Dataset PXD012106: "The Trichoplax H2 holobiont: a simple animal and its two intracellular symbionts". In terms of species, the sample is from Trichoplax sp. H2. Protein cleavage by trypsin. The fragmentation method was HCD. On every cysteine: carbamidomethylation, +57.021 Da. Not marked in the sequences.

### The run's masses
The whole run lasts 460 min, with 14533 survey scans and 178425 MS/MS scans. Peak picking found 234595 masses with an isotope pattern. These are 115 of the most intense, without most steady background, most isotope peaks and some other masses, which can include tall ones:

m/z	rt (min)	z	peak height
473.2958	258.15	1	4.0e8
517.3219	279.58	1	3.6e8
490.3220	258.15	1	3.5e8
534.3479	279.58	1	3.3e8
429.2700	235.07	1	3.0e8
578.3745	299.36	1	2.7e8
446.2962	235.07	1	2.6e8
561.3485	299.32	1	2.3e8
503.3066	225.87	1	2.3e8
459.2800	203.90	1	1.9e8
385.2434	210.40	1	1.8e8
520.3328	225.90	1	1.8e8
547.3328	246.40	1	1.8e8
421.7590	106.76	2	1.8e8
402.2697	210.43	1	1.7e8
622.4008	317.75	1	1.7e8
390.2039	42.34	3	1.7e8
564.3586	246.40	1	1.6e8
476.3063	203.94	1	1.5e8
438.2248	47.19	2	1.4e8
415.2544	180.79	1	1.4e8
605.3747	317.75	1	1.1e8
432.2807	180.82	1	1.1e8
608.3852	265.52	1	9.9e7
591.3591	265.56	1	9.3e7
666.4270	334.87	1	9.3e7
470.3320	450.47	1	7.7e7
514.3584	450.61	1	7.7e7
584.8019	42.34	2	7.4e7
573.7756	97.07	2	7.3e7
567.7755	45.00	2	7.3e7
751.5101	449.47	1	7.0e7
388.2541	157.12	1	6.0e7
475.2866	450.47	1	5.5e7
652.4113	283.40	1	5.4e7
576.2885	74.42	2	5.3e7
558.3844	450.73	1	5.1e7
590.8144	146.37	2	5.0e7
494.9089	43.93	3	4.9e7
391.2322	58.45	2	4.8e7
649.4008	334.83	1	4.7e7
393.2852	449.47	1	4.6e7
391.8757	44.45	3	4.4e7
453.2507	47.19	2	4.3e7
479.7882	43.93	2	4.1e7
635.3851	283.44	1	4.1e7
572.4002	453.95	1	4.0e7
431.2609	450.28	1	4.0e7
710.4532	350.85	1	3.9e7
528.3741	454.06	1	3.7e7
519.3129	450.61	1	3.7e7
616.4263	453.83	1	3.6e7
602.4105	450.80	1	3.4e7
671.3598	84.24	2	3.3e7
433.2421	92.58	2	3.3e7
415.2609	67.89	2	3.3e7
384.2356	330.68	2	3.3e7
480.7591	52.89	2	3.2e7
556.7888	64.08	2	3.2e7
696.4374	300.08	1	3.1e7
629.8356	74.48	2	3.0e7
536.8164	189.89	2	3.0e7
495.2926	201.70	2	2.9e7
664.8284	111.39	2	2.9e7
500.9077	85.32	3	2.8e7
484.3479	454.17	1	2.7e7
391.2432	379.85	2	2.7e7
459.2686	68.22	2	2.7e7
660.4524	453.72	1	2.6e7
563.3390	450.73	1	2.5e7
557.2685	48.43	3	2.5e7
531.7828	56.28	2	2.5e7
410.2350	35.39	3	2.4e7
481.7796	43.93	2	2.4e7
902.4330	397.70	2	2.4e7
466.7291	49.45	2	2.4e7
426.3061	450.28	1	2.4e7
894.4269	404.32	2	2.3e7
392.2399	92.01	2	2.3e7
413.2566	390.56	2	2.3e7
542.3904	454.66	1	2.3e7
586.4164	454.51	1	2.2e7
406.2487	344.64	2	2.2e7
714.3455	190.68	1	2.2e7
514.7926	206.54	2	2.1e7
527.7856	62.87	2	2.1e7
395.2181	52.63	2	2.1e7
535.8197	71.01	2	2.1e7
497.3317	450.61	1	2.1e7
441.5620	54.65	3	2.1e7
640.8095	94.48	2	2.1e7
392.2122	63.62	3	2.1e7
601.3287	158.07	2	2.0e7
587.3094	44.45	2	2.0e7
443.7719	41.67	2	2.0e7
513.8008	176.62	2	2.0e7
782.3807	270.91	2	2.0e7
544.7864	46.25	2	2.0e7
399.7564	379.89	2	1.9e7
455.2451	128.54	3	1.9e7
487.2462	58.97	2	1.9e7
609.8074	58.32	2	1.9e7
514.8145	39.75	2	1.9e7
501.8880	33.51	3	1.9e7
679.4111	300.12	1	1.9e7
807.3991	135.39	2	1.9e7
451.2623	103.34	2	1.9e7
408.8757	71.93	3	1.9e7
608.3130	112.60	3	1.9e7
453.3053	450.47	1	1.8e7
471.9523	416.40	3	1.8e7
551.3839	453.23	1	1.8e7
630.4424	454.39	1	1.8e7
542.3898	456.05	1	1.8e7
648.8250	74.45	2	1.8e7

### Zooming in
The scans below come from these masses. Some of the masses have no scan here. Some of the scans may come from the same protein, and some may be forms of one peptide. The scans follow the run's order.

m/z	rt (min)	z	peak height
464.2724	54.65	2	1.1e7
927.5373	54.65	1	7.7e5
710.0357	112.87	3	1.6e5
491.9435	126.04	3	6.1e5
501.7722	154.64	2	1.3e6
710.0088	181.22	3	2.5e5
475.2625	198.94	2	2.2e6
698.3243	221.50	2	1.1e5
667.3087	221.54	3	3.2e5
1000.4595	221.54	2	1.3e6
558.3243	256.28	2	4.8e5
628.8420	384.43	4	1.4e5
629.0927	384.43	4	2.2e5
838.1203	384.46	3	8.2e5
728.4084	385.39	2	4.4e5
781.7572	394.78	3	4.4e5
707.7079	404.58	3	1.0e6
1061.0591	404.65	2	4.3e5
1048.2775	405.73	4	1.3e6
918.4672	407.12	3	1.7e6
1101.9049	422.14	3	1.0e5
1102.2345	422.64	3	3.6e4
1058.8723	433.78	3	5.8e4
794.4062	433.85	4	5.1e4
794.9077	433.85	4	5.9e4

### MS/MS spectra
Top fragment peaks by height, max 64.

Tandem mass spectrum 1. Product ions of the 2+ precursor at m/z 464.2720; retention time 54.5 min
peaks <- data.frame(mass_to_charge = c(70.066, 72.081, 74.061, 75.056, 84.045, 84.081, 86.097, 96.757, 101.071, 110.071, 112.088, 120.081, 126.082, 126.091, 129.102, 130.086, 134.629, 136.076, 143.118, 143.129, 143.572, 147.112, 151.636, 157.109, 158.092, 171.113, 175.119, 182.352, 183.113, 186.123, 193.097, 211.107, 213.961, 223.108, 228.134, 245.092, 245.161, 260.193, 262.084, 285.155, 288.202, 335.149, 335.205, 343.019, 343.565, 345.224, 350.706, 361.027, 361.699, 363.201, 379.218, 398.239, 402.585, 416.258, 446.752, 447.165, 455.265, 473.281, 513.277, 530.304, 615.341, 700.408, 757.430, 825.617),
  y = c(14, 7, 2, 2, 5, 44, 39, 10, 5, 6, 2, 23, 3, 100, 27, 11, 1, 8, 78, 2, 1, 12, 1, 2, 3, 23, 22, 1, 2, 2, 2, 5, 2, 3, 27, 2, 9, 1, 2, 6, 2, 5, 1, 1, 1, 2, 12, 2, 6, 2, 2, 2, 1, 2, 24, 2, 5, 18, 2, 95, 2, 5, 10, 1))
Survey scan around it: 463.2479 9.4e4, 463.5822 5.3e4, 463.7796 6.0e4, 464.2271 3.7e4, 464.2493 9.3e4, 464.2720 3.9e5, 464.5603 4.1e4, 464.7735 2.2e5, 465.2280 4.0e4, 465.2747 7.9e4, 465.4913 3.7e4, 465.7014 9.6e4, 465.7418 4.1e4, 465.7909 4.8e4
Fragment matches:
- 175.12: y1
- 416.26: y3
- 473.28: y4
- 700.41: y6
- 350.71: y6++
- 228.13: b2
- 455.27: b4
- 157.11: y1-H2O
- 158.09: y1-NH3
- 211.11: b2-NH3
- 84.05: immonium Q-NH3
- 86.10: immonium L/I
- 101.07: immonium Q
- 112.09: immonium R-NH3
Candidates:
- LNINGIQR (good, 85%)

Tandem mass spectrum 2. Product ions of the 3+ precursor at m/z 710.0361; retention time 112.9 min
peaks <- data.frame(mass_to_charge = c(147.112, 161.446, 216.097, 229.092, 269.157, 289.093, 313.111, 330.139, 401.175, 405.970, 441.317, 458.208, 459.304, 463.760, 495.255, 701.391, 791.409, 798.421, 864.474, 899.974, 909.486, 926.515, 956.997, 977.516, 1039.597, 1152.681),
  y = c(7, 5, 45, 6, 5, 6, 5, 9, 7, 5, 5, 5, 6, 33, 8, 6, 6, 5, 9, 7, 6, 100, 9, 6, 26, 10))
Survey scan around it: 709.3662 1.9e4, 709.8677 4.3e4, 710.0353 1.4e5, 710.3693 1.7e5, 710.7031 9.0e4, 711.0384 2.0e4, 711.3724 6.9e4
Fragment matches:
- 147.11: y1
- 459.30: y4
- 926.52: y8
- 463.76: y8++
- 1039.60: y9
- 1152.68: y10
- 899.97: y16++
- 957.00: y17++
- 216.10: b2
- 330.14: b3
- 401.18: b4
- 909.49: y8-NH3
- 313.11: b3-NH3
- 229.09: NN internal
- 289.09: CQ internal
Candidates:
- TNNASSCQIIIPQNQVGRK (firm, 99%)

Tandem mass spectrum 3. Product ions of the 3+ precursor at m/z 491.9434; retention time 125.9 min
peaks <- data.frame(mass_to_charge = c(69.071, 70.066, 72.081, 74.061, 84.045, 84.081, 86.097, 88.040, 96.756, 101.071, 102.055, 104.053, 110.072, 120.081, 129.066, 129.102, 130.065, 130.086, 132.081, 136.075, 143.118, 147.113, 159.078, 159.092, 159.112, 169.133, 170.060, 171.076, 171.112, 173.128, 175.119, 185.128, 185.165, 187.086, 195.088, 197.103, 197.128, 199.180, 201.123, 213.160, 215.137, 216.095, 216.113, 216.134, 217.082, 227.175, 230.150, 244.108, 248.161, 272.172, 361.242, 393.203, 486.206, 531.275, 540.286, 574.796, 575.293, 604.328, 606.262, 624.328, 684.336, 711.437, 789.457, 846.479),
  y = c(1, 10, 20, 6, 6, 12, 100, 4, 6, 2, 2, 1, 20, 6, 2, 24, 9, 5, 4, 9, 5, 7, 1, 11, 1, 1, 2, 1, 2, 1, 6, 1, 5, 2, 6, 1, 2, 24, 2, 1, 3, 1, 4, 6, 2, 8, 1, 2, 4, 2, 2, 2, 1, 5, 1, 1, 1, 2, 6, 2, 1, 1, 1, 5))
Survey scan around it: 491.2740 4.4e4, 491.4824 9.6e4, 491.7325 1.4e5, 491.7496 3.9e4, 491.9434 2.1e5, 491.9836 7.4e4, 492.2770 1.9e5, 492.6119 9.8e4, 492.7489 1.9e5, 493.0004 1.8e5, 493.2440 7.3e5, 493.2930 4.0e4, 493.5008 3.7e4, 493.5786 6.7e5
Fragment matches:
- 147.11: y1
- 74.06: y1++
- 248.16: y2
- 361.24: y3
- 604.33: y5
- 531.28: y9++
- 574.80: y10++
- 624.33: y11++
- 227.18: b2
- 129.10: y1-H2O
- 130.09: y1-NH3
- 230.15: y2-H2O
- 199.18: a2
- 185.17: LV-CO internal
- 197.13: IT-H2O internal
- 213.16: LV internal
- 215.14: IT internal
- 216.13: SK internal
- 72.08: immonium V
- 84.05: immonium Q-NH3
- 84.08: immonium K-NH3
- 86.10: immonium L/I
- 88.04: immonium D
- 101.07: immonium Q
- 575.29: y10++ iso1
Candidates:
- LLVSKDVDQDITK (firm, 99%)

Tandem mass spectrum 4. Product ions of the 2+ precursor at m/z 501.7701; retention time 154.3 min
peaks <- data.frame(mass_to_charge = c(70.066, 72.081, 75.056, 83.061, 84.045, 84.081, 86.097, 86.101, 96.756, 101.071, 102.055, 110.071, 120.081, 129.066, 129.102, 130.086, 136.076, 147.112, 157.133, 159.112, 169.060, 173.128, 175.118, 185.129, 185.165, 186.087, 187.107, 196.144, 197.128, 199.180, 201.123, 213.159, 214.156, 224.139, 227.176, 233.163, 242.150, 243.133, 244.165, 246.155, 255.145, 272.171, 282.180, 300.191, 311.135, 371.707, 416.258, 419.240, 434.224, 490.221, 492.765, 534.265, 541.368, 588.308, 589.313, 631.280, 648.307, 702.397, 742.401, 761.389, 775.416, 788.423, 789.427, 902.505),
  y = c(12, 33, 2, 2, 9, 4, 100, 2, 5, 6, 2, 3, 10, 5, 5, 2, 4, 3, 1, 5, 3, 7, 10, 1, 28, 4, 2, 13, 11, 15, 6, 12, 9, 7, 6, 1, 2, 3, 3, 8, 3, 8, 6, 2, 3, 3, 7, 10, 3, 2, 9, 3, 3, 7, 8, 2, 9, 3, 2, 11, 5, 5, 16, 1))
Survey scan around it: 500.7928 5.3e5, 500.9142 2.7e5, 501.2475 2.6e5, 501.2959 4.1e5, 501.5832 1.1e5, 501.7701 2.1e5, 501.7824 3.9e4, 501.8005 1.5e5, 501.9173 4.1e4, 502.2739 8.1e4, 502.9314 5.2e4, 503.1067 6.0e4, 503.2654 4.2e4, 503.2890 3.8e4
Fragment matches:
- 175.12: y1
- 272.17: y2
- 419.24: y3
- 534.27: y4
- 648.31: y5
- 761.39: y6
- 242.15: b2
- 255.15: y2-NH3
- 631.28: y5-NH3
- 224.14: b2-H2O
- 101.07: a1
- 214.16: a2
- 492.77: precursor-H2O++
- 199.18: IL-CO internal
- 227.18: IL internal
- 70.07: immonium P
- 84.05: immonium Q-NH3
- 86.10: immonium L/I
- 120.08: immonium F
Candidates:
- QILNDFPR (firm, 99%)
Looks chimeric with: VLSIGDGIAR, charge 2, m/z 500.79; its peaks: b2 213.16, y2 246.16, b3 300.19, y4 416.26, y6 588.31, y8 788.42

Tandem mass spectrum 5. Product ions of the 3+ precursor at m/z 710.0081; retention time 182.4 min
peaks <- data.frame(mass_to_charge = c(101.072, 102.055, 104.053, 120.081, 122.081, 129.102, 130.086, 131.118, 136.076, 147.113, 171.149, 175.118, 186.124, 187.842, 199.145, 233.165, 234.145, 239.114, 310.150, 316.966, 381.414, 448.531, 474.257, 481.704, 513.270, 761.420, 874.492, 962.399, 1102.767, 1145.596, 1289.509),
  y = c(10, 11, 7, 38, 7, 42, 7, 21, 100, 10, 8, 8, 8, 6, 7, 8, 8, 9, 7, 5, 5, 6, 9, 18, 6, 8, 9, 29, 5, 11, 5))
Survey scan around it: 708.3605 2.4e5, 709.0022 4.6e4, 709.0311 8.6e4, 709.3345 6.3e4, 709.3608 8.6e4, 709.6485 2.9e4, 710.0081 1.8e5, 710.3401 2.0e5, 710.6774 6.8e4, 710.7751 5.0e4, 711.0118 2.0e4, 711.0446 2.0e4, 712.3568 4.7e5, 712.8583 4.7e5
Fragment matches:
- 147.11: y1
- 234.15: y2
- 962.40: y9
- 481.70: y9++
- 761.42: b7
- 874.49: b8
- 129.10: y1-H2O
- 130.09: y1-NH3
- 186.12: b3-H2O++
- 101.07: immonium Q
- 102.06: immonium E
- 120.08: immonium F
- 136.08: immonium Y
Candidates:
- KFIAVSDIYEPSDDGQESK (good, 90%)

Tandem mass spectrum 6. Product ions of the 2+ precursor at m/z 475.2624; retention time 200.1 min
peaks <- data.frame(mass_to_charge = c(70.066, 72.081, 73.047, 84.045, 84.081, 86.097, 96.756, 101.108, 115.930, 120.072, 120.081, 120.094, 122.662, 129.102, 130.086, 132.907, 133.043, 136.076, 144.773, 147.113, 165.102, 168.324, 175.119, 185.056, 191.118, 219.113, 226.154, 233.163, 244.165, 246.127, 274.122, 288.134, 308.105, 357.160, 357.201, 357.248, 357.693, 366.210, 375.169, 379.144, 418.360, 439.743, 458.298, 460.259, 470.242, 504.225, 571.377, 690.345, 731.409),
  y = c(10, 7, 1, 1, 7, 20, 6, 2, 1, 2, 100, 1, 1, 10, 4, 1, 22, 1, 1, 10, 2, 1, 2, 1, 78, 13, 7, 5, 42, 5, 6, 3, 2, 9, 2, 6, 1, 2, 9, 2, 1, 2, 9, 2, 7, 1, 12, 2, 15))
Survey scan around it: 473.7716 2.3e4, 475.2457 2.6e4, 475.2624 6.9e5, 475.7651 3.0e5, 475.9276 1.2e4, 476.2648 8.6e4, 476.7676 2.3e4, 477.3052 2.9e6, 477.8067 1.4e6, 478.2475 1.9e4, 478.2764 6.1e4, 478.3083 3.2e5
Fragment matches:
- 147.11: y1
- 244.17: y2
- 357.25: y3
- 458.30: y4
- 571.38: y5
- 731.41: y6
- 366.21: y6++
- 439.74: y7++
- 219.11: b2
- 379.14: b3
- 129.10: y1-H2O
- 130.09: y1-NH3
- 226.15: y2-H2O
- 357.20: y6-H2O++
- 357.69: y6-NH3++
- 191.12: a2
- 246.13: CL-CO internal
- 274.12: CL internal
- 308.11: FC internal
- 357.16: CLT-H2O internal
- 375.17: CLT internal
- 70.07: immonium P
- 84.08: immonium K-NH3
- 86.10: immonium L/I
- 101.11: immonium K
- 120.08: immonium F
- 133.04: immonium C(cam)
Candidates:
- AFCLTLPK (firm, 99%)

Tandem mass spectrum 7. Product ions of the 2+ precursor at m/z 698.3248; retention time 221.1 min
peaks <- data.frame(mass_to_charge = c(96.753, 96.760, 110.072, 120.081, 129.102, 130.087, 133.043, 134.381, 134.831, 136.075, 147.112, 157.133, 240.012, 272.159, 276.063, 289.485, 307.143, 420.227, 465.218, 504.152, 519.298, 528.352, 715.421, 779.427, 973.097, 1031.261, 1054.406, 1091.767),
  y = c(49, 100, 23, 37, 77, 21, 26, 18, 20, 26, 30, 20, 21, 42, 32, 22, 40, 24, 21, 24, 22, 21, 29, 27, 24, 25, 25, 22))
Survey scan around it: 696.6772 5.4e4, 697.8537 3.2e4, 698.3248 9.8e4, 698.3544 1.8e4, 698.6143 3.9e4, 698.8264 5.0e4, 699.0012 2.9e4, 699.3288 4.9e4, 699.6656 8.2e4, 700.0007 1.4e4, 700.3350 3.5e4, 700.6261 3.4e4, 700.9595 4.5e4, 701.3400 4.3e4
Fragment matches:
- 147.11: y1
- 307.14: y2
- 420.23: y3
- 519.30: y4
- 779.43: y6
- 276.06: b2
- 504.15: b4
- 129.10: y1-H2O
- 130.09: y1-NH3
- 715.42: y6-CH4SO
- 133.04: a1
Candidates:
- CDNNILM[+15.9949]VLCK (firm, 99%)

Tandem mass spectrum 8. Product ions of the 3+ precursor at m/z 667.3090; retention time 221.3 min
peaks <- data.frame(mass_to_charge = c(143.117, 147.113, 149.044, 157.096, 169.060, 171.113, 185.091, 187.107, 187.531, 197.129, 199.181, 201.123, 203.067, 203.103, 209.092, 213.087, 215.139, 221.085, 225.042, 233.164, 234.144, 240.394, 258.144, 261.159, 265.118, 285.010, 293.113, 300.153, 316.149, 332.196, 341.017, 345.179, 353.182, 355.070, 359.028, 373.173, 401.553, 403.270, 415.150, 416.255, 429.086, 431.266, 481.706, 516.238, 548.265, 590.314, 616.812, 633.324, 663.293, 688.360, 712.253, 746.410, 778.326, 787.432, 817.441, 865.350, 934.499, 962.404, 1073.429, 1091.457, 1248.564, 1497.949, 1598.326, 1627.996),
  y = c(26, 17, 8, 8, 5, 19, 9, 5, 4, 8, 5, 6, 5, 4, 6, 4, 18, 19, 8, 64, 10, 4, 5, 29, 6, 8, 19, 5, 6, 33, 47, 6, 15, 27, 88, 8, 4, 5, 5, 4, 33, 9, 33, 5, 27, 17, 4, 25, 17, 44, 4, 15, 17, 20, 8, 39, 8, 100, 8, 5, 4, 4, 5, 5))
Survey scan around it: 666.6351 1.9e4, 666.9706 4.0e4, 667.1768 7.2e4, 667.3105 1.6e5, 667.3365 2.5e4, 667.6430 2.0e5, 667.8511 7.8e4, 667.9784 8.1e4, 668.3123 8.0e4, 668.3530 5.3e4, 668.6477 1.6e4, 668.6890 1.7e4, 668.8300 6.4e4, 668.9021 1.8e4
Relative to scan 5, this peptide measures about 128.10 Da lighter. Shared peaks include that scan's y1, y2, y9 and y9++. Shifted by that mass: that scan's b7 to 633.32 (b6 here), b8 to 746.41 (b7 here).
Fragment matches:
- 147.11: y1
- 234.14: y2
- 548.27: y5
- 663.29: y6
- 778.33: y7
- 865.35: y8
- 962.40: y9
- 481.71: y9++
- 1091.46: y10
- 261.16: b2
- 332.20: b3
- 431.27: b4
- 633.32: b6
- 746.41: b7
- 345.18: y3-H2O
- 1073.43: y10-H2O
- 233.16: a2
- 403.27: a4
- 143.12: AV-CO internal
- 157.10: PS-CO internal
- 171.11: AV internal
- 185.09: PS internal
- 187.11: VS internal
- 203.07: SD internal
- 258.14: AVS internal
- 265.12: YE-CO internal
- 293.11: YE internal
- 316.15: SDI internal
- 373.17: AVSD internal
Candidates:
- FIAVSDIYEPSDDGQESK (firm, 99%)

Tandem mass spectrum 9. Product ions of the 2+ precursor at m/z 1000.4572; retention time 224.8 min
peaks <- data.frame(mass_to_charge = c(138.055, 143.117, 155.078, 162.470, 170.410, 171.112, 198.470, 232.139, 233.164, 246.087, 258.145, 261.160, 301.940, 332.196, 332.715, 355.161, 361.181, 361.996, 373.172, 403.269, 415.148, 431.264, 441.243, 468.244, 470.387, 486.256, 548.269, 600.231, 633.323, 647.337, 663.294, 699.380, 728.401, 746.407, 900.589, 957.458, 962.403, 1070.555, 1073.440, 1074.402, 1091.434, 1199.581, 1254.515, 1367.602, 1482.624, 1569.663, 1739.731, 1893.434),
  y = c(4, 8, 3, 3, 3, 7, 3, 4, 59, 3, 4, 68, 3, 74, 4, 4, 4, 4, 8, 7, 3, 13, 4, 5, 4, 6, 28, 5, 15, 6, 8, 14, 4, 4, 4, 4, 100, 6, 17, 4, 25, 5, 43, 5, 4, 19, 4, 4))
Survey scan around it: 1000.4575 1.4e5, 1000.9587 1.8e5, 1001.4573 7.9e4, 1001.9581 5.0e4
The same neutral mass as scan 8, at another charge, but 4 min later. Recurring here: that scan's b3, b4, b6, b7, y5, y6, y9 and y10.
Fragment matches:
- 548.27: y5
- 663.29: y6
- 962.40: y9
- 1091.43: y10
- 1254.52: y11
- 1367.60: y12
- 1482.62: y13
- 1569.66: y14
- 261.16: b2
- 332.20: b3
- 431.26: b4
- 633.32: b6
- 746.41: b7
- 1073.44: y10-H2O
- 728.40: b7-H2O
- 233.16: a2
- 403.27: a4
- 143.12: AV-CO internal
- 171.11: AV internal
- 258.15: AVS internal
- 373.17: AVSD internal
- 415.15: PSDD internal
Candidates:
- FIAVSDIYEPSDDGQESK (firm, 99%)

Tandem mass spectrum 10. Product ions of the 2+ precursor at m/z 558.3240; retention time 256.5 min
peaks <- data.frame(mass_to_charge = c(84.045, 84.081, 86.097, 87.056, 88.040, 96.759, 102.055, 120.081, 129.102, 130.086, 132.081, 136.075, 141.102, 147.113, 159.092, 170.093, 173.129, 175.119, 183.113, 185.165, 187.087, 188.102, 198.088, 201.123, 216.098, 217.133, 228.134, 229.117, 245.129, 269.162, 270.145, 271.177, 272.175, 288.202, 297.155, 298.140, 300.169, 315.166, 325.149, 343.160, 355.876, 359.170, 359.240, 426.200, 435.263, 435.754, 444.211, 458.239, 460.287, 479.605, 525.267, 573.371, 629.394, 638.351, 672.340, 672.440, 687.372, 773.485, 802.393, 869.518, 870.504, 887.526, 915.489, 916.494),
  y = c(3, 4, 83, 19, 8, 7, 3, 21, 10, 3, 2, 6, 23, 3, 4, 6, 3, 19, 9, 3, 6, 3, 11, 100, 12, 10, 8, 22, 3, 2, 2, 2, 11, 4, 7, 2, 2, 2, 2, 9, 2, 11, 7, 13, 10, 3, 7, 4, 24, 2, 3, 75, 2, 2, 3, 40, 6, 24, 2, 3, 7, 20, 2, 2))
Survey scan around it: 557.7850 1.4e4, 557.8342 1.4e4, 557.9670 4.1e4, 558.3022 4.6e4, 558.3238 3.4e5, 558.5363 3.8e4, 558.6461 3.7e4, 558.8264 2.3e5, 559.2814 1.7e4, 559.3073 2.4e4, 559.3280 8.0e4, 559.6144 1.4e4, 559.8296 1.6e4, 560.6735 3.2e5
Fragment matches:
- 175.12: y1
- 288.20: y2
- 359.24: y3
- 460.29: y4
- 573.37: y5
- 672.44: y6
- 773.49: y7
- 887.53: y8
- 229.12: b2
- 343.16: b3
- 444.21: b4
- 271.18: y2-NH3
- 869.52: y8-H2O
- 870.50: y8-NH3
- 435.26: y8-H2O++
- 435.75: y8-NH3++
- 325.15: b3-H2O
- 426.20: b4-H2O
- 525.27: b5-H2O
- 638.35: b6-H2O
- 88.04: a1
- 201.12: a2
- 315.17: a3
- 188.10: NT-CO internal
- 198.09: NT-H2O internal
- 216.10: NT internal
- 228.13: LN internal
- 86.10: immonium L/I
- 87.06: immonium N
Candidates:
- DLNTVLTAIR (firm, 99%)

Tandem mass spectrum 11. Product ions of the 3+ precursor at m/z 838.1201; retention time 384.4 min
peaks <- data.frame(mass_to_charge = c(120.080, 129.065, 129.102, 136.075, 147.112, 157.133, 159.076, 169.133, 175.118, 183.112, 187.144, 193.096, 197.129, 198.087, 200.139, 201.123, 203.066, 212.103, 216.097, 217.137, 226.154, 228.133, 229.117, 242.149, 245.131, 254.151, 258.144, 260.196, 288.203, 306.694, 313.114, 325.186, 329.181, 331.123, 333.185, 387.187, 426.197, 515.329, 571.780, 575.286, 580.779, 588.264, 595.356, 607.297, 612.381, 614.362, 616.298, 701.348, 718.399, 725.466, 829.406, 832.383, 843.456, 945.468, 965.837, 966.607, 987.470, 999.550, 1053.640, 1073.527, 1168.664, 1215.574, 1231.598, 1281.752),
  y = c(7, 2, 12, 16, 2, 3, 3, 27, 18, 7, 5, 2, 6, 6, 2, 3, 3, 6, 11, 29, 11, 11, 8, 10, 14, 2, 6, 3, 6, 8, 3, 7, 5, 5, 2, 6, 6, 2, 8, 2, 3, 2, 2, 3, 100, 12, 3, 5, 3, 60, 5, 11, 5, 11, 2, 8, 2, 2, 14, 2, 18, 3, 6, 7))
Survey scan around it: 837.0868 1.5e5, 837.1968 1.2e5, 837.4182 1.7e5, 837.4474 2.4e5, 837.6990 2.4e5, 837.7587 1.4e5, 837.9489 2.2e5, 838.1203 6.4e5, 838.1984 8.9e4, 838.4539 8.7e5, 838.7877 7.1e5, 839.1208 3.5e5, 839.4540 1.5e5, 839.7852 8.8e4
Fragment matches:
- 175.12: y1
- 288.20: y2
- 515.33: y4
- 612.38: y5
- 306.69: y5++
- 725.47: y6
- 966.61: y8
- 1053.64: y9
- 1168.66: y10
- 1281.75: y11
- 245.13: b2
- 575.29: b5
- 832.38: b7
- 945.47: b8
- 1073.53: b9
- 580.78: b10++
- 1231.60: b11
- 616.30: b11++
- 595.36: y5-NH3
- 571.78: b10-H2O++
- 607.30: b11-H2O++
- 217.14: a2
- 159.08: SA internal
- 198.09: QS-H2O internal
- 200.14: NL-CO internal
- 201.12: ID-CO internal
- 203.07: SD internal
- 212.10: PN internal
- 216.10: QS internal
- 228.13: NL internal
- 229.12: ID internal
- 242.15: QI internal
- 258.14: KE internal
- 313.11: DSQ-H2O internal
- 325.19: LPN internal
- 329.18: IQS internal
- 331.12: DSQ internal
- 387.19: SAID internal
Candidates:
- LMSDKEQIQSAIDSQILPNLIR (firm, 99%)

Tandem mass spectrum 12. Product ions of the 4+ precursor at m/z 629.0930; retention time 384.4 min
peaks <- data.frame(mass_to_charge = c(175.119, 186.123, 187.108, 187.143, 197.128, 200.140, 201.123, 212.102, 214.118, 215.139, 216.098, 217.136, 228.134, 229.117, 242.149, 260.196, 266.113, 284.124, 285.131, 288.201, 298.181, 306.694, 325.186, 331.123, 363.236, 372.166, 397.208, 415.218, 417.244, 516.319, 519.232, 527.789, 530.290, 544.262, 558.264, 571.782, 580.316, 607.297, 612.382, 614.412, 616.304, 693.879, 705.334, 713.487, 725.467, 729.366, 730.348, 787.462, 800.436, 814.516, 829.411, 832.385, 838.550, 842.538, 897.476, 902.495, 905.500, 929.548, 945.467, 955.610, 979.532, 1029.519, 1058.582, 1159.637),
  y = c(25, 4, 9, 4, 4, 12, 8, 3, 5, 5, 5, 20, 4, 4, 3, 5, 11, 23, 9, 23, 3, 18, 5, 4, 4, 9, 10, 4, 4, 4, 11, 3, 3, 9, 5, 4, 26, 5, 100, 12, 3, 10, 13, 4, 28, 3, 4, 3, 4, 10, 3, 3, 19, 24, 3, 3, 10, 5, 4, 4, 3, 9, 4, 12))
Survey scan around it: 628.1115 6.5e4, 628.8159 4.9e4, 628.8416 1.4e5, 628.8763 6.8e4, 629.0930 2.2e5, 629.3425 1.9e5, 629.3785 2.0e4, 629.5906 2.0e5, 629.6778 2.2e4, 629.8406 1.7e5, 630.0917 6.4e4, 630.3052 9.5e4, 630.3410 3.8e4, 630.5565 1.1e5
Fragment matches:
- 175.12: y1
- 288.20: y2
- 612.38: y5
- 306.69: y5++
- 725.47: y6
- 363.24: y6++
- 838.55: y7
- 832.39: b7
- 945.47: b8
- 616.30: b11++
- 730.35: b13++
- 298.18: y5-NH3++
- 558.26: b5-NH3
- 571.78: b10-H2O++
- 607.30: b11-H2O++
- 217.14: a2
- 200.14: NL-CO internal
- 201.12: ID-CO internal
- 212.10: PN internal
- 216.10: QS internal
- 228.13: NL internal
- 229.12: ID internal
- 242.15: QI internal
- 325.19: LPN internal
- 331.12: DSQ internal
Candidates:
- LMSDKEQIQSAIDSQILPNLIR with an M+1 precursor (good, 90%)

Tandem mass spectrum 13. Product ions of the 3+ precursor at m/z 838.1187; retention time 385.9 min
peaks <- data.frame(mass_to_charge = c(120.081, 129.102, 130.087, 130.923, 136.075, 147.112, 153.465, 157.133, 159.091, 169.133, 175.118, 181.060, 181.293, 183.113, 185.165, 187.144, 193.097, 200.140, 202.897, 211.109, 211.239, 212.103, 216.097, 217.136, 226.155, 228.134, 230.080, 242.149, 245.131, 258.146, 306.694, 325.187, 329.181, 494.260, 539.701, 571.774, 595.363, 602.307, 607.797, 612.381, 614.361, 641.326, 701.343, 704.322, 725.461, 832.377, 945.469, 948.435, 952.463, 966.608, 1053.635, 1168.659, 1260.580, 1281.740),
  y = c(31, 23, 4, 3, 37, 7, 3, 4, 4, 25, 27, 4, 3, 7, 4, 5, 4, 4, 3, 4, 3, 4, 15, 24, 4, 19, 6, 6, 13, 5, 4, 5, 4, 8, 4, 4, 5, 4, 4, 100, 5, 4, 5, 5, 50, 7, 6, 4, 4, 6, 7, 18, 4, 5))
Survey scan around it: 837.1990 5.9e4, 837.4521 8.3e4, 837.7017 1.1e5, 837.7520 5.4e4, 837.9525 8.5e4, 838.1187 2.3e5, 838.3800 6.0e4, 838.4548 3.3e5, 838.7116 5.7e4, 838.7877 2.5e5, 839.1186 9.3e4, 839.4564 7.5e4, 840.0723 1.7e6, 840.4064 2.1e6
The same precursor as scan 11, but 2 min later. Recurring here: scan 11's y1, y5, y5++, y6, y8, y9, y10 and y11.
Fragment matches:
- 175.12: y1
- 612.38: y5
- 306.69: y5++
- 725.46: y6
- 966.61: y8
- 1053.64: y9
- 1168.66: y10
- 1281.74: y11
- 245.13: b2
- 704.32: b6
- 832.38: b7
- 945.47: b8
- 595.36: y5-NH3
- 571.77: b10-H2O++
- 607.80: b11-NH3++
- 217.14: a2
- 200.14: NL-CO internal
- 212.10: PN internal
- 216.10: QS internal
- 228.13: NL internal
- 242.15: QI internal
- 325.19: LPN internal
- 329.18: IQS internal
Candidates:
- LMSDKEQIQSAIDSQILPNLIR (firm, 99%)

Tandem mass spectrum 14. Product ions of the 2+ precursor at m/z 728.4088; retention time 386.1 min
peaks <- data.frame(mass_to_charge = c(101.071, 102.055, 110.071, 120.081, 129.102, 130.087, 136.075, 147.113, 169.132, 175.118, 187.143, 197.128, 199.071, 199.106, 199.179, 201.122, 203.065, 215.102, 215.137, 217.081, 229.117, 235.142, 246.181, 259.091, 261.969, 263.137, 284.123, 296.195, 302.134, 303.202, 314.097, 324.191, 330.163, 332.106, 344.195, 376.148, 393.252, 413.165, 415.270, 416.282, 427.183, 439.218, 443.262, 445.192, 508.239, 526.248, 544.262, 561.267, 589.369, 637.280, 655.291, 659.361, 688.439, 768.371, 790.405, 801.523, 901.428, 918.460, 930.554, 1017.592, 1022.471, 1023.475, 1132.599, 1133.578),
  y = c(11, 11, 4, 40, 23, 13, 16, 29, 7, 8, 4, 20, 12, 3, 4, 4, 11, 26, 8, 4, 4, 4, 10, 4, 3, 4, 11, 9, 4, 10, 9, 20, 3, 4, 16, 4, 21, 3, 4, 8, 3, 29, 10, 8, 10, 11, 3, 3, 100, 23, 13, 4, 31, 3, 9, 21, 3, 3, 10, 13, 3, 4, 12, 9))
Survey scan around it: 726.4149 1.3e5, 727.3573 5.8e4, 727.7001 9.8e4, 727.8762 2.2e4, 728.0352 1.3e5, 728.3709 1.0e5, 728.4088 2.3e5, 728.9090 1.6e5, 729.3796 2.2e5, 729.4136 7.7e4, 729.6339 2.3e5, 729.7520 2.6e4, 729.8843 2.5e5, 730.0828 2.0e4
Fragment matches:
- 147.11: y1
- 246.18: y2
- 393.25: y3
- 589.37: y5
- 688.44: y6
- 801.52: y7
- 930.55: y8
- 1017.59: y9
- 324.19: b3
- 439.22: b4
- 526.25: b5
- 655.29: b6
- 768.37: b7
- 129.10: y1-H2O
- 130.09: y1-NH3
- 508.24: b5-H2O
- 637.28: b6-H2O
- 197.13: a2
- 296.20: a3
- 199.07: SE-H2O internal
- 203.07: DS internal
- 215.10: VD internal
- 217.08: SE internal
- 284.12: VDS-H2O internal
- 302.13: VDS internal
- 314.10: DSE-H2O internal
- 330.16: SEL internal
- 332.11: DSE internal
- 344.20: PVF internal
- 443.26: VPVF internal
- 445.19: DSEL internal
- 101.07: immonium Q
- 102.06: immonium E
- 120.08: immonium F
Candidates:
- [-17.0265]-QIVDSELVPVFVK (firm, 99%)

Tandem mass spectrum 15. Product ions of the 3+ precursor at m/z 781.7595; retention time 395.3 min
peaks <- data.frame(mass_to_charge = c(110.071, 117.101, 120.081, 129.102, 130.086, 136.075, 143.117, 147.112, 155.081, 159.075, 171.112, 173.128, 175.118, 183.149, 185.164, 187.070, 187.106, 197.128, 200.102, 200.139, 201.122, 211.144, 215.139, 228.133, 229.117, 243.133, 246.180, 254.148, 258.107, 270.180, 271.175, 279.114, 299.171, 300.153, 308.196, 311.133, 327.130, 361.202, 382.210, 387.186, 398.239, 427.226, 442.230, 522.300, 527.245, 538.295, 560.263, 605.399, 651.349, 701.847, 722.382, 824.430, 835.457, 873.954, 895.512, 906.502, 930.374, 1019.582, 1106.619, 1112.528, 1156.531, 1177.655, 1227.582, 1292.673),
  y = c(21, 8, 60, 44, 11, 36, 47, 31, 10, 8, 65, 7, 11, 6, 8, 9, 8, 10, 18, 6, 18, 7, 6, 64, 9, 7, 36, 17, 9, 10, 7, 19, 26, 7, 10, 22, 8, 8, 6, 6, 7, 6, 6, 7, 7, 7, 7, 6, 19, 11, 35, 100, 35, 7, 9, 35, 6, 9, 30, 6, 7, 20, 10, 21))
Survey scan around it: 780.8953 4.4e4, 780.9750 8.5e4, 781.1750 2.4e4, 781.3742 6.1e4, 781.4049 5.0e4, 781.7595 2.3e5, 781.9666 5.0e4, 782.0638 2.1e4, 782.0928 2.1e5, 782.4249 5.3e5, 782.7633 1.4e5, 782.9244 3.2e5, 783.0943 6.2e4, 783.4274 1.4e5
Fragment matches:
- 147.11: y1
- 246.18: y2
- 361.20: y3
- 930.37: y8
- 1156.53: y10
- 1227.58: y11
- 824.43: y15++
- 873.95: y16++
- 171.11: b2
- 270.18: b3
- 398.24: b4
- 129.10: y1-H2O
- 130.09: y1-NH3
- 143.12: a2
- 200.10: AGA internal
- 228.13: GAV internal
- 299.17: VQA internal
- 308.20: PPL internal
- 605.40: PPLIAL internal
- 110.07: immonium H
Candidates:
- AVVQAGAVPPLIALLSHDDDDVK (firm, 99%)

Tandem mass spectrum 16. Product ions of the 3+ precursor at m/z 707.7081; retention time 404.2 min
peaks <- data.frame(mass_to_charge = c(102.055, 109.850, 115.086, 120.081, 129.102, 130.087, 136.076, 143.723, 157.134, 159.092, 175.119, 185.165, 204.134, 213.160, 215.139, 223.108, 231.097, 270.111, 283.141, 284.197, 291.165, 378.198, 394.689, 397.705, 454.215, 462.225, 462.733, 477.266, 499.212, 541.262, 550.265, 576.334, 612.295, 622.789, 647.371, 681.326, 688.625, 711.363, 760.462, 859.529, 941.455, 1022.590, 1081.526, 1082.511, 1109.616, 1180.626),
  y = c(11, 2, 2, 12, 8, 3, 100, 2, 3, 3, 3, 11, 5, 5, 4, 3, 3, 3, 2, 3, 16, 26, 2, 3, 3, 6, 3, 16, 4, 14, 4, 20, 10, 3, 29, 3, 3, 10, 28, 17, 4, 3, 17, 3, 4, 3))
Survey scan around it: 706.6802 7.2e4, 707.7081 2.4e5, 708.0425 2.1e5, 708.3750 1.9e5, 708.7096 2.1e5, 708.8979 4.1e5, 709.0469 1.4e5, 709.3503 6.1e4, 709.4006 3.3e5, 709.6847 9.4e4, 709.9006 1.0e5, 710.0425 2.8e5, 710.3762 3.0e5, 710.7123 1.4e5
Fragment matches:
- 204.13: y2
- 291.17: y3
- 378.20: y4
- 477.27: y5
- 576.33: y6
- 647.37: y7
- 760.46: y8
- 859.53: y9
- 1022.59: y10
- 1109.62: y11
- 499.21: b5
- 612.30: b6
- 711.36: b7
- 941.46: b9
- 129.10: y1-H2O
- 130.09: y1-NH3
- 185.17: IV-CO internal
- 213.16: IV internal
- 231.10: TE internal
- 283.14: PNA internal
- 284.20: VLA internal
- 102.06: immonium E
- 136.08: immonium Y
Candidates:
- SPNAEIVTEASYVLAVVSSGK (firm, 99%)

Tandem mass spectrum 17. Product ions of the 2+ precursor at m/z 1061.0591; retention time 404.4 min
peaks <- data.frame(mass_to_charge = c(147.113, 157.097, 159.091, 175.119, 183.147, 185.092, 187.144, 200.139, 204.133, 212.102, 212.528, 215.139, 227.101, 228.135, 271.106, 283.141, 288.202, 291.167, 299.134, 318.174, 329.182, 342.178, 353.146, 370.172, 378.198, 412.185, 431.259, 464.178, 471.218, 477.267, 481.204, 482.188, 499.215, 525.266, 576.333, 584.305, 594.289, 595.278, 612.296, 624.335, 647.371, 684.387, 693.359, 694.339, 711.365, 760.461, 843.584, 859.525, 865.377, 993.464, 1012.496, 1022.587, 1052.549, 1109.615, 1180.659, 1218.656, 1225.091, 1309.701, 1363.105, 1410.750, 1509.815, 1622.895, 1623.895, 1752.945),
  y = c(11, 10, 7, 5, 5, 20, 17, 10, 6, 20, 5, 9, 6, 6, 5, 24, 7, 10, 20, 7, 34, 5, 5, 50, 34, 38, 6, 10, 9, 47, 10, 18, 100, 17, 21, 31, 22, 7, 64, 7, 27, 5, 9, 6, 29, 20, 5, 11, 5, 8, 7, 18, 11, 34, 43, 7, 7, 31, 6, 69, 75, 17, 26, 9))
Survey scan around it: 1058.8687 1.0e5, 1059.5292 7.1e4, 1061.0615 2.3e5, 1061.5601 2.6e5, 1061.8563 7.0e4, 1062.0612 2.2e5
The same neutral mass as scan 16, at another charge and at about the same time. The peaks in common include that scan's y4, y5, y6, y7, y8, y9, y10 and y11.
Fragment matches:
- 147.11: y1
- 204.13: y2
- 291.17: y3
- 378.20: y4
- 477.27: y5
- 576.33: y6
- 647.37: y7
- 760.46: y8
- 859.53: y9
- 1022.59: y10
- 1109.62: y11
- 1180.66: y12
- 1309.70: y13
- 1410.75: y14
- 1509.82: y15
- 1622.90: y16
- 185.09: b2
- 299.13: b3
- 370.17: b4
- 499.22: b5
- 612.30: b6
- 711.37: b7
- 1012.50: b10
- 353.15: b4-NH3
- 481.20: b5-H2O
- 482.19: b5-NH3
- 594.29: b6-H2O
- 595.28: b6-NH3
- 693.36: b7-H2O
- 694.34: b7-NH3
- 157.10: a2
- 342.18: a4
- 471.22: a5
- 584.31: a6
- 1052.55: precursor-NH3++
- 212.10: PN internal
- 283.14: PNA internal
- 412.19: PNAE internal
- 525.27: PNAEI internal
- 624.34: PNAEIV internal
- 1623.90: y16 iso1
Candidates:
- SPNAEIVTEASYVLAVVSSGK (firm, 99%)

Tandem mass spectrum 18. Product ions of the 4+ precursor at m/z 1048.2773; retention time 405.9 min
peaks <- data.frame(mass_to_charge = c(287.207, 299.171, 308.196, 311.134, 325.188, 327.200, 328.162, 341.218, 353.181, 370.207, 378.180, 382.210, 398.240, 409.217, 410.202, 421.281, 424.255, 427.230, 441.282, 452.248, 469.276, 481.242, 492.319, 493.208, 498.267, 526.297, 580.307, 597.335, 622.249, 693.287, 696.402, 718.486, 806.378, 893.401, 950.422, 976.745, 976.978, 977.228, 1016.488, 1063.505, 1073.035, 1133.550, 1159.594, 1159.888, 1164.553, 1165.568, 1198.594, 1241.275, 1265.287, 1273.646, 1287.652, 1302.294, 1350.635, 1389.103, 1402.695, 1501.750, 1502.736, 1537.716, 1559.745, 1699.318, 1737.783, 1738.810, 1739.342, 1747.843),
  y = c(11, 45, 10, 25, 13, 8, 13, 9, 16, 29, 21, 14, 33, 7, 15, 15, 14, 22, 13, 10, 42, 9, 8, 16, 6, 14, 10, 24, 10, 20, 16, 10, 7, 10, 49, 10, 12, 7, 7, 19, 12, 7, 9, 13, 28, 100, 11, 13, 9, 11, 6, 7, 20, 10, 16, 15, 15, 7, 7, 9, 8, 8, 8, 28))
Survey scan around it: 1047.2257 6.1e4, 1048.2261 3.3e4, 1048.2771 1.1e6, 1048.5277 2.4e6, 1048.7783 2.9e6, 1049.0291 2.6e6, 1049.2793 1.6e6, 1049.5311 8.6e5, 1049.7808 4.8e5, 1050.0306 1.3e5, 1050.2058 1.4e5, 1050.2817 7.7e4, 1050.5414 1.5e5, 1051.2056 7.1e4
Fragment matches:
- 378.18: y3
- 493.21: y4
- 622.25: y5
- 693.29: y6
- 893.40: y8
- 950.42: y9
- 1063.51: y10
- 1164.55: y11
- 1350.64: y12
- 1737.78: y15
- 1389.10: y24++
- 1537.72: y27++
- 1699.32: y30++
- 1747.84: y31++
- 1165.57: y31+++
- 1198.59: y32+++
- 1241.28: y34+++
- 398.24: b4
- 469.28: b5
- 526.30: b6
- 597.34: b7
- 696.40: b8
- 1739.34: y31-NH3++
- 452.25: b5-NH3
- 580.31: b7-NH3
- 441.28: a5
- 299.17: VQA internal
- 308.20: PPL internal
- 325.19: GAVP internal
- 327.20: VVQ internal
- 328.16: QAGA internal
- 421.28: PPLI internal
- 492.32: PPLIA internal
Candidates:
- AVVQAGAVPPLIALLSHDDDDVKQNCLWTIGSIAEDCAK (firm, 99%)

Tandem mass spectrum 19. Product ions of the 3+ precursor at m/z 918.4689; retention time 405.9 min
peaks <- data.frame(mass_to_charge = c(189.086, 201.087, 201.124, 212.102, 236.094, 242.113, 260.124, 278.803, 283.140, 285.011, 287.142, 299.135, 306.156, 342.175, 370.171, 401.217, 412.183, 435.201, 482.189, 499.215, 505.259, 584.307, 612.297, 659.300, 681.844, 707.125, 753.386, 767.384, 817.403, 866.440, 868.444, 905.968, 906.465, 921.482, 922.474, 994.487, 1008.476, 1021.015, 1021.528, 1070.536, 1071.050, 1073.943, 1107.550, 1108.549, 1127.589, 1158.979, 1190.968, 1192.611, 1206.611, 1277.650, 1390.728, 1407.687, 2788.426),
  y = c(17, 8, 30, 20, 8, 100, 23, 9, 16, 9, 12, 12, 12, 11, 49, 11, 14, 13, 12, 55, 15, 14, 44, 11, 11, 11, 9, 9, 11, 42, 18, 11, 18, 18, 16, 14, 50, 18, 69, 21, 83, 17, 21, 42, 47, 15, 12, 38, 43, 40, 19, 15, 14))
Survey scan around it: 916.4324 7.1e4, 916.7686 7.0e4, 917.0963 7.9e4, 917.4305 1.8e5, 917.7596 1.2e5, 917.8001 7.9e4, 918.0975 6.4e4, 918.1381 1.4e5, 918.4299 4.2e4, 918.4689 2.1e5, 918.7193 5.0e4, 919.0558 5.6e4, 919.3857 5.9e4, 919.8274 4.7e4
Fragment matches:
- 306.16: y2
- 435.20: y3
- 1008.48: y9
- 1107.55: y10
- 1206.61: y11
- 1277.65: y12
- 1390.73: y13
- 905.97: y17++
- 1021.02: y19++
- 299.14: b3
- 370.17: b4
- 499.22: b5
- 612.30: b6
- 482.19: b5-NH3
- 994.49: b10-H2O
- 342.18: a4
- 584.31: a6
- 283.14: PNA internal
- 412.18: PNAE internal
- 906.47: y17++ iso1
- 1108.55: y10 iso1
Candidates:
- SPNAEIVTEASYVLAVVSSGKVDEMR with an M+2 precursor (firm, 99%)

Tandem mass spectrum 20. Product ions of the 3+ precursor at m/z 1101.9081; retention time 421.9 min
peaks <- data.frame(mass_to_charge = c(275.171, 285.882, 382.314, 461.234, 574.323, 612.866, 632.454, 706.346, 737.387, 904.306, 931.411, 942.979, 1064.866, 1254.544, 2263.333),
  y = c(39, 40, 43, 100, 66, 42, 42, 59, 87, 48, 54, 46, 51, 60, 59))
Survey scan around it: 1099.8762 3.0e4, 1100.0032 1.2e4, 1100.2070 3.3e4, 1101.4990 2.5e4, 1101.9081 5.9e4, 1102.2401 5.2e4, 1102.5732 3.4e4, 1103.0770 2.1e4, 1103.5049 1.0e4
Fragment matches:
- 275.17: y2
- 461.23: y4
- 574.32: y5
- 737.39: y6
Candidates:
- KLPNELVM[+15.9949]LIADAVLGSDDQQIWYIADQK with an M+1 precursor (tentative, 60%)

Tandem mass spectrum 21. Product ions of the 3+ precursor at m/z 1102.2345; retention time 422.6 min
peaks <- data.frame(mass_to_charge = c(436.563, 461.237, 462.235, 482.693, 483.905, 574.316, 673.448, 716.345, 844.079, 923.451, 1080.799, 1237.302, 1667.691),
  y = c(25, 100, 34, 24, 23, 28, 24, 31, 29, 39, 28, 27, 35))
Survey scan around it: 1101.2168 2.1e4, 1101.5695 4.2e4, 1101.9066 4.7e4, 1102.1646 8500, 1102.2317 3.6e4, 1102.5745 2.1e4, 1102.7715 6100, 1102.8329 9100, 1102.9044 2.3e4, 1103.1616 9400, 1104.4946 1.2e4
Fragment matches:
- 461.24: y4
- 574.32: y5
- 923.45: y7
- 462.24: y7++
Candidates:
- KLPN[+0.9840]ELVM[+15.9949]LIADAVLGSDDQQIWYIADQK with an M+1 precursor (speculative, 30%)
- KLPNELVM[+15.9949]LIADAVLGSDDQQIWYIADQK with an M+2 precursor (speculative, 15%)
- KLPNELVM[+15.9949]LIADAVLGSDDQ[+0.9840]QIWYIADQK with an M+1 precursor (speculative, 10%)
- KLPNELVM[+15.9949]LIADAVLGSDDQQ[+0.9840]IWYIADQK with an M+1 precursor (speculative, 5%)
Either deamidation, or the instrument picked a heavier isotope.

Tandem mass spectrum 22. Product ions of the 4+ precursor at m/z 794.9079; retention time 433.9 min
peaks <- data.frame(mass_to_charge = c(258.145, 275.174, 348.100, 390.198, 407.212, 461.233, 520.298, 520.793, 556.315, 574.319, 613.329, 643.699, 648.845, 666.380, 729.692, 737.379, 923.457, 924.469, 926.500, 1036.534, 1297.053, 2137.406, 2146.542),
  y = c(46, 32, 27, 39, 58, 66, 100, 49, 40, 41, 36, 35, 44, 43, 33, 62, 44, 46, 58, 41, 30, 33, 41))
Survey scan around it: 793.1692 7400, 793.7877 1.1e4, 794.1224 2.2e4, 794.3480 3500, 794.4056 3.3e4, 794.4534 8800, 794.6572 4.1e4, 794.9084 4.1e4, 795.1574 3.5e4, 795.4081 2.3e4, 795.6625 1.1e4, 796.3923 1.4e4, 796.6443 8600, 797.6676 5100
Fragment matches:
- 275.17: y2
- 390.20: y3
- 461.23: y4
- 574.32: y5
- 737.38: y6
- 923.46: y7
- 1036.53: y8
- 666.38: b6
- 926.50: b8
- 258.15: y2-NH3
- 556.32: y5-H2O
Candidates:
- LPNELVM[+15.9949]LIADAVLGSDDQQIWYIADQK with an M+2 precursor (good, 90%)

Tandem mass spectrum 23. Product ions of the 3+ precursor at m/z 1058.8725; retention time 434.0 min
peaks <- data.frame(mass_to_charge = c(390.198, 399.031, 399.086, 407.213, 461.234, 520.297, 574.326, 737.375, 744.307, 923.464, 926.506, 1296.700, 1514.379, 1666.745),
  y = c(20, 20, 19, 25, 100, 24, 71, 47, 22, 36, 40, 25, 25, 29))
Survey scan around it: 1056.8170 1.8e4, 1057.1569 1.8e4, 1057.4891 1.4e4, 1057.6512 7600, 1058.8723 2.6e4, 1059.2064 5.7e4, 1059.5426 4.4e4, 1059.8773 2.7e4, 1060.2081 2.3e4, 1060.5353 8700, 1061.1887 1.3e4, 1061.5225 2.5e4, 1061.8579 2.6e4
Fragment matches:
- 390.20: y3
- 461.23: y4
- 574.33: y5
- 737.38: y6
- 923.46: y7
- 1666.75: y14
- 926.51: b8
- 1296.70: b12
Candidates:
- LPNELVM[+15.9949]LIADAVLGSDDQQIWYIADQK (good, 90%)

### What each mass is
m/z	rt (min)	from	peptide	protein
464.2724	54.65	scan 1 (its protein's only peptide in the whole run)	LNINGIQR	Calpain catalytic domain-containing protein (B3RQK1) (rests on one peptide)
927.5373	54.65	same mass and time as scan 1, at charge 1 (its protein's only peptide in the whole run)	LNINGIQR	Calpain catalytic domain-containing protein (B3RQK1) (rests on one peptide)
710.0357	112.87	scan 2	TNNASSCQIIIPQNQVGRK	Rab GDP dissociation inhibitor (B3RUT3)
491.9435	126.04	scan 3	LLVSKDVDQDITK	Importin subunit alpha (B3RXH6)
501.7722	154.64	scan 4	QILNDFPR	Importin subunit alpha (B3RXH6)
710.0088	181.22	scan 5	KFIAVSDIYEPSDDGQESK	Rab GDP dissociation inhibitor (B3RUT3)
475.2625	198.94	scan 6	AFCLTLPK	Importin subunit alpha (B3RXH6)
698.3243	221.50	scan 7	CDNNILM[+15.9949]VLCK	Importin subunit alpha (B3RXH6)
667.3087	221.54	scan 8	FIAVSDIYEPSDDGQESK	Rab GDP dissociation inhibitor (B3RUT3)
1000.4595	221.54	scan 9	FIAVSDIYEPSDDGQESK	Rab GDP dissociation inhibitor (B3RUT3)
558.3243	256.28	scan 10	DLNTVLTAIR	Importin subunit alpha (B3RXH6)
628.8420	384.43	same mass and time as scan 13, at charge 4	LMSDKEQIQSAIDSQILPNLIR	Importin subunit alpha (B3RXH6)
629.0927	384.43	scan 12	LMSDKEQIQSAIDSQILPNLIR with an M+1 precursor	Importin subunit alpha (B3RXH6)
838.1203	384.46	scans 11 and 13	LMSDKEQIQSAIDSQILPNLIR	Importin subunit alpha (B3RXH6)
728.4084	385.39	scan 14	[-17.0265]-QIVDSELVPVFVK	Importin subunit alpha (B3RXH6)
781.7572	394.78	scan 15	AVVQAGAVPPLIALLSHDDDDVK	Importin subunit alpha (B3RXH6)
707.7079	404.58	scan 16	SPNAEIVTEASYVLAVVSSGK	Importin subunit alpha (B3RXH6)
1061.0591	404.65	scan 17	SPNAEIVTEASYVLAVVSSGK	Importin subunit alpha (B3RXH6)
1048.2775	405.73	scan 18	AVVQAGAVPPLIALLSHDDDDVKQNCLWTIGSIAEDCAK	Importin subunit alpha (B3RXH6)
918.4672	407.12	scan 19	SPNAEIVTEASYVLAVVSSGKVDEMR with an M+2 precursor	Importin subunit alpha (B3RXH6)
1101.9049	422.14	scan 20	KLPNELVM[+15.9949]LIADAVLGSDDQQIWYIADQK with an M+1 precursor (uncertain)	Importin subunit alpha (B3RXH6), if the peptide is right
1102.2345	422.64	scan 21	KLPN[+0.9840]ELVM[+15.9949]LIADAVLGSDDQQIWYIADQK with an M+1 precursor (only a guess)	Importin subunit alpha (B3RXH6), if the peptide is right
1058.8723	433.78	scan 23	LPNELVM[+15.9949]LIADAVLGSDDQQIWYIADQK	Importin subunit alpha (B3RXH6)
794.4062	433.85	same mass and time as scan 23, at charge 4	LPNELVM[+15.9949]LIADAVLGSDDQQIWYIADQK	Importin subunit alpha (B3RXH6)
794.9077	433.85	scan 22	LPNELVM[+15.9949]LIADAVLGSDDQQIWYIADQK with an M+2 precursor	Importin subunit alpha (B3RXH6)

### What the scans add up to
- Scans 2, 5, 8 and 9: 3 peptides of Rab GDP dissociation inhibitor (TRIADDRAFT_35792, B3RUT3, Trichoplax adhaerens). These scans cover residues 310-328 and 378-396 of its 442 residues.
- Scans 3, 4, 6, 7, 10, 11, 12, 13, 14, 15, 16, 17, 18, 19, 22 and 23: 12 peptides of Importin subunit alpha (TRIADDRAFT_56212, B3RXH6, Trichoplax adhaerens). These scans cover residues 84-93, 111-123, 127-160, 166-178, 186-224, 345-355, 360-381, 391-418 and 422-429 of its 533 residues. Scans 20 and 21 may belong here too.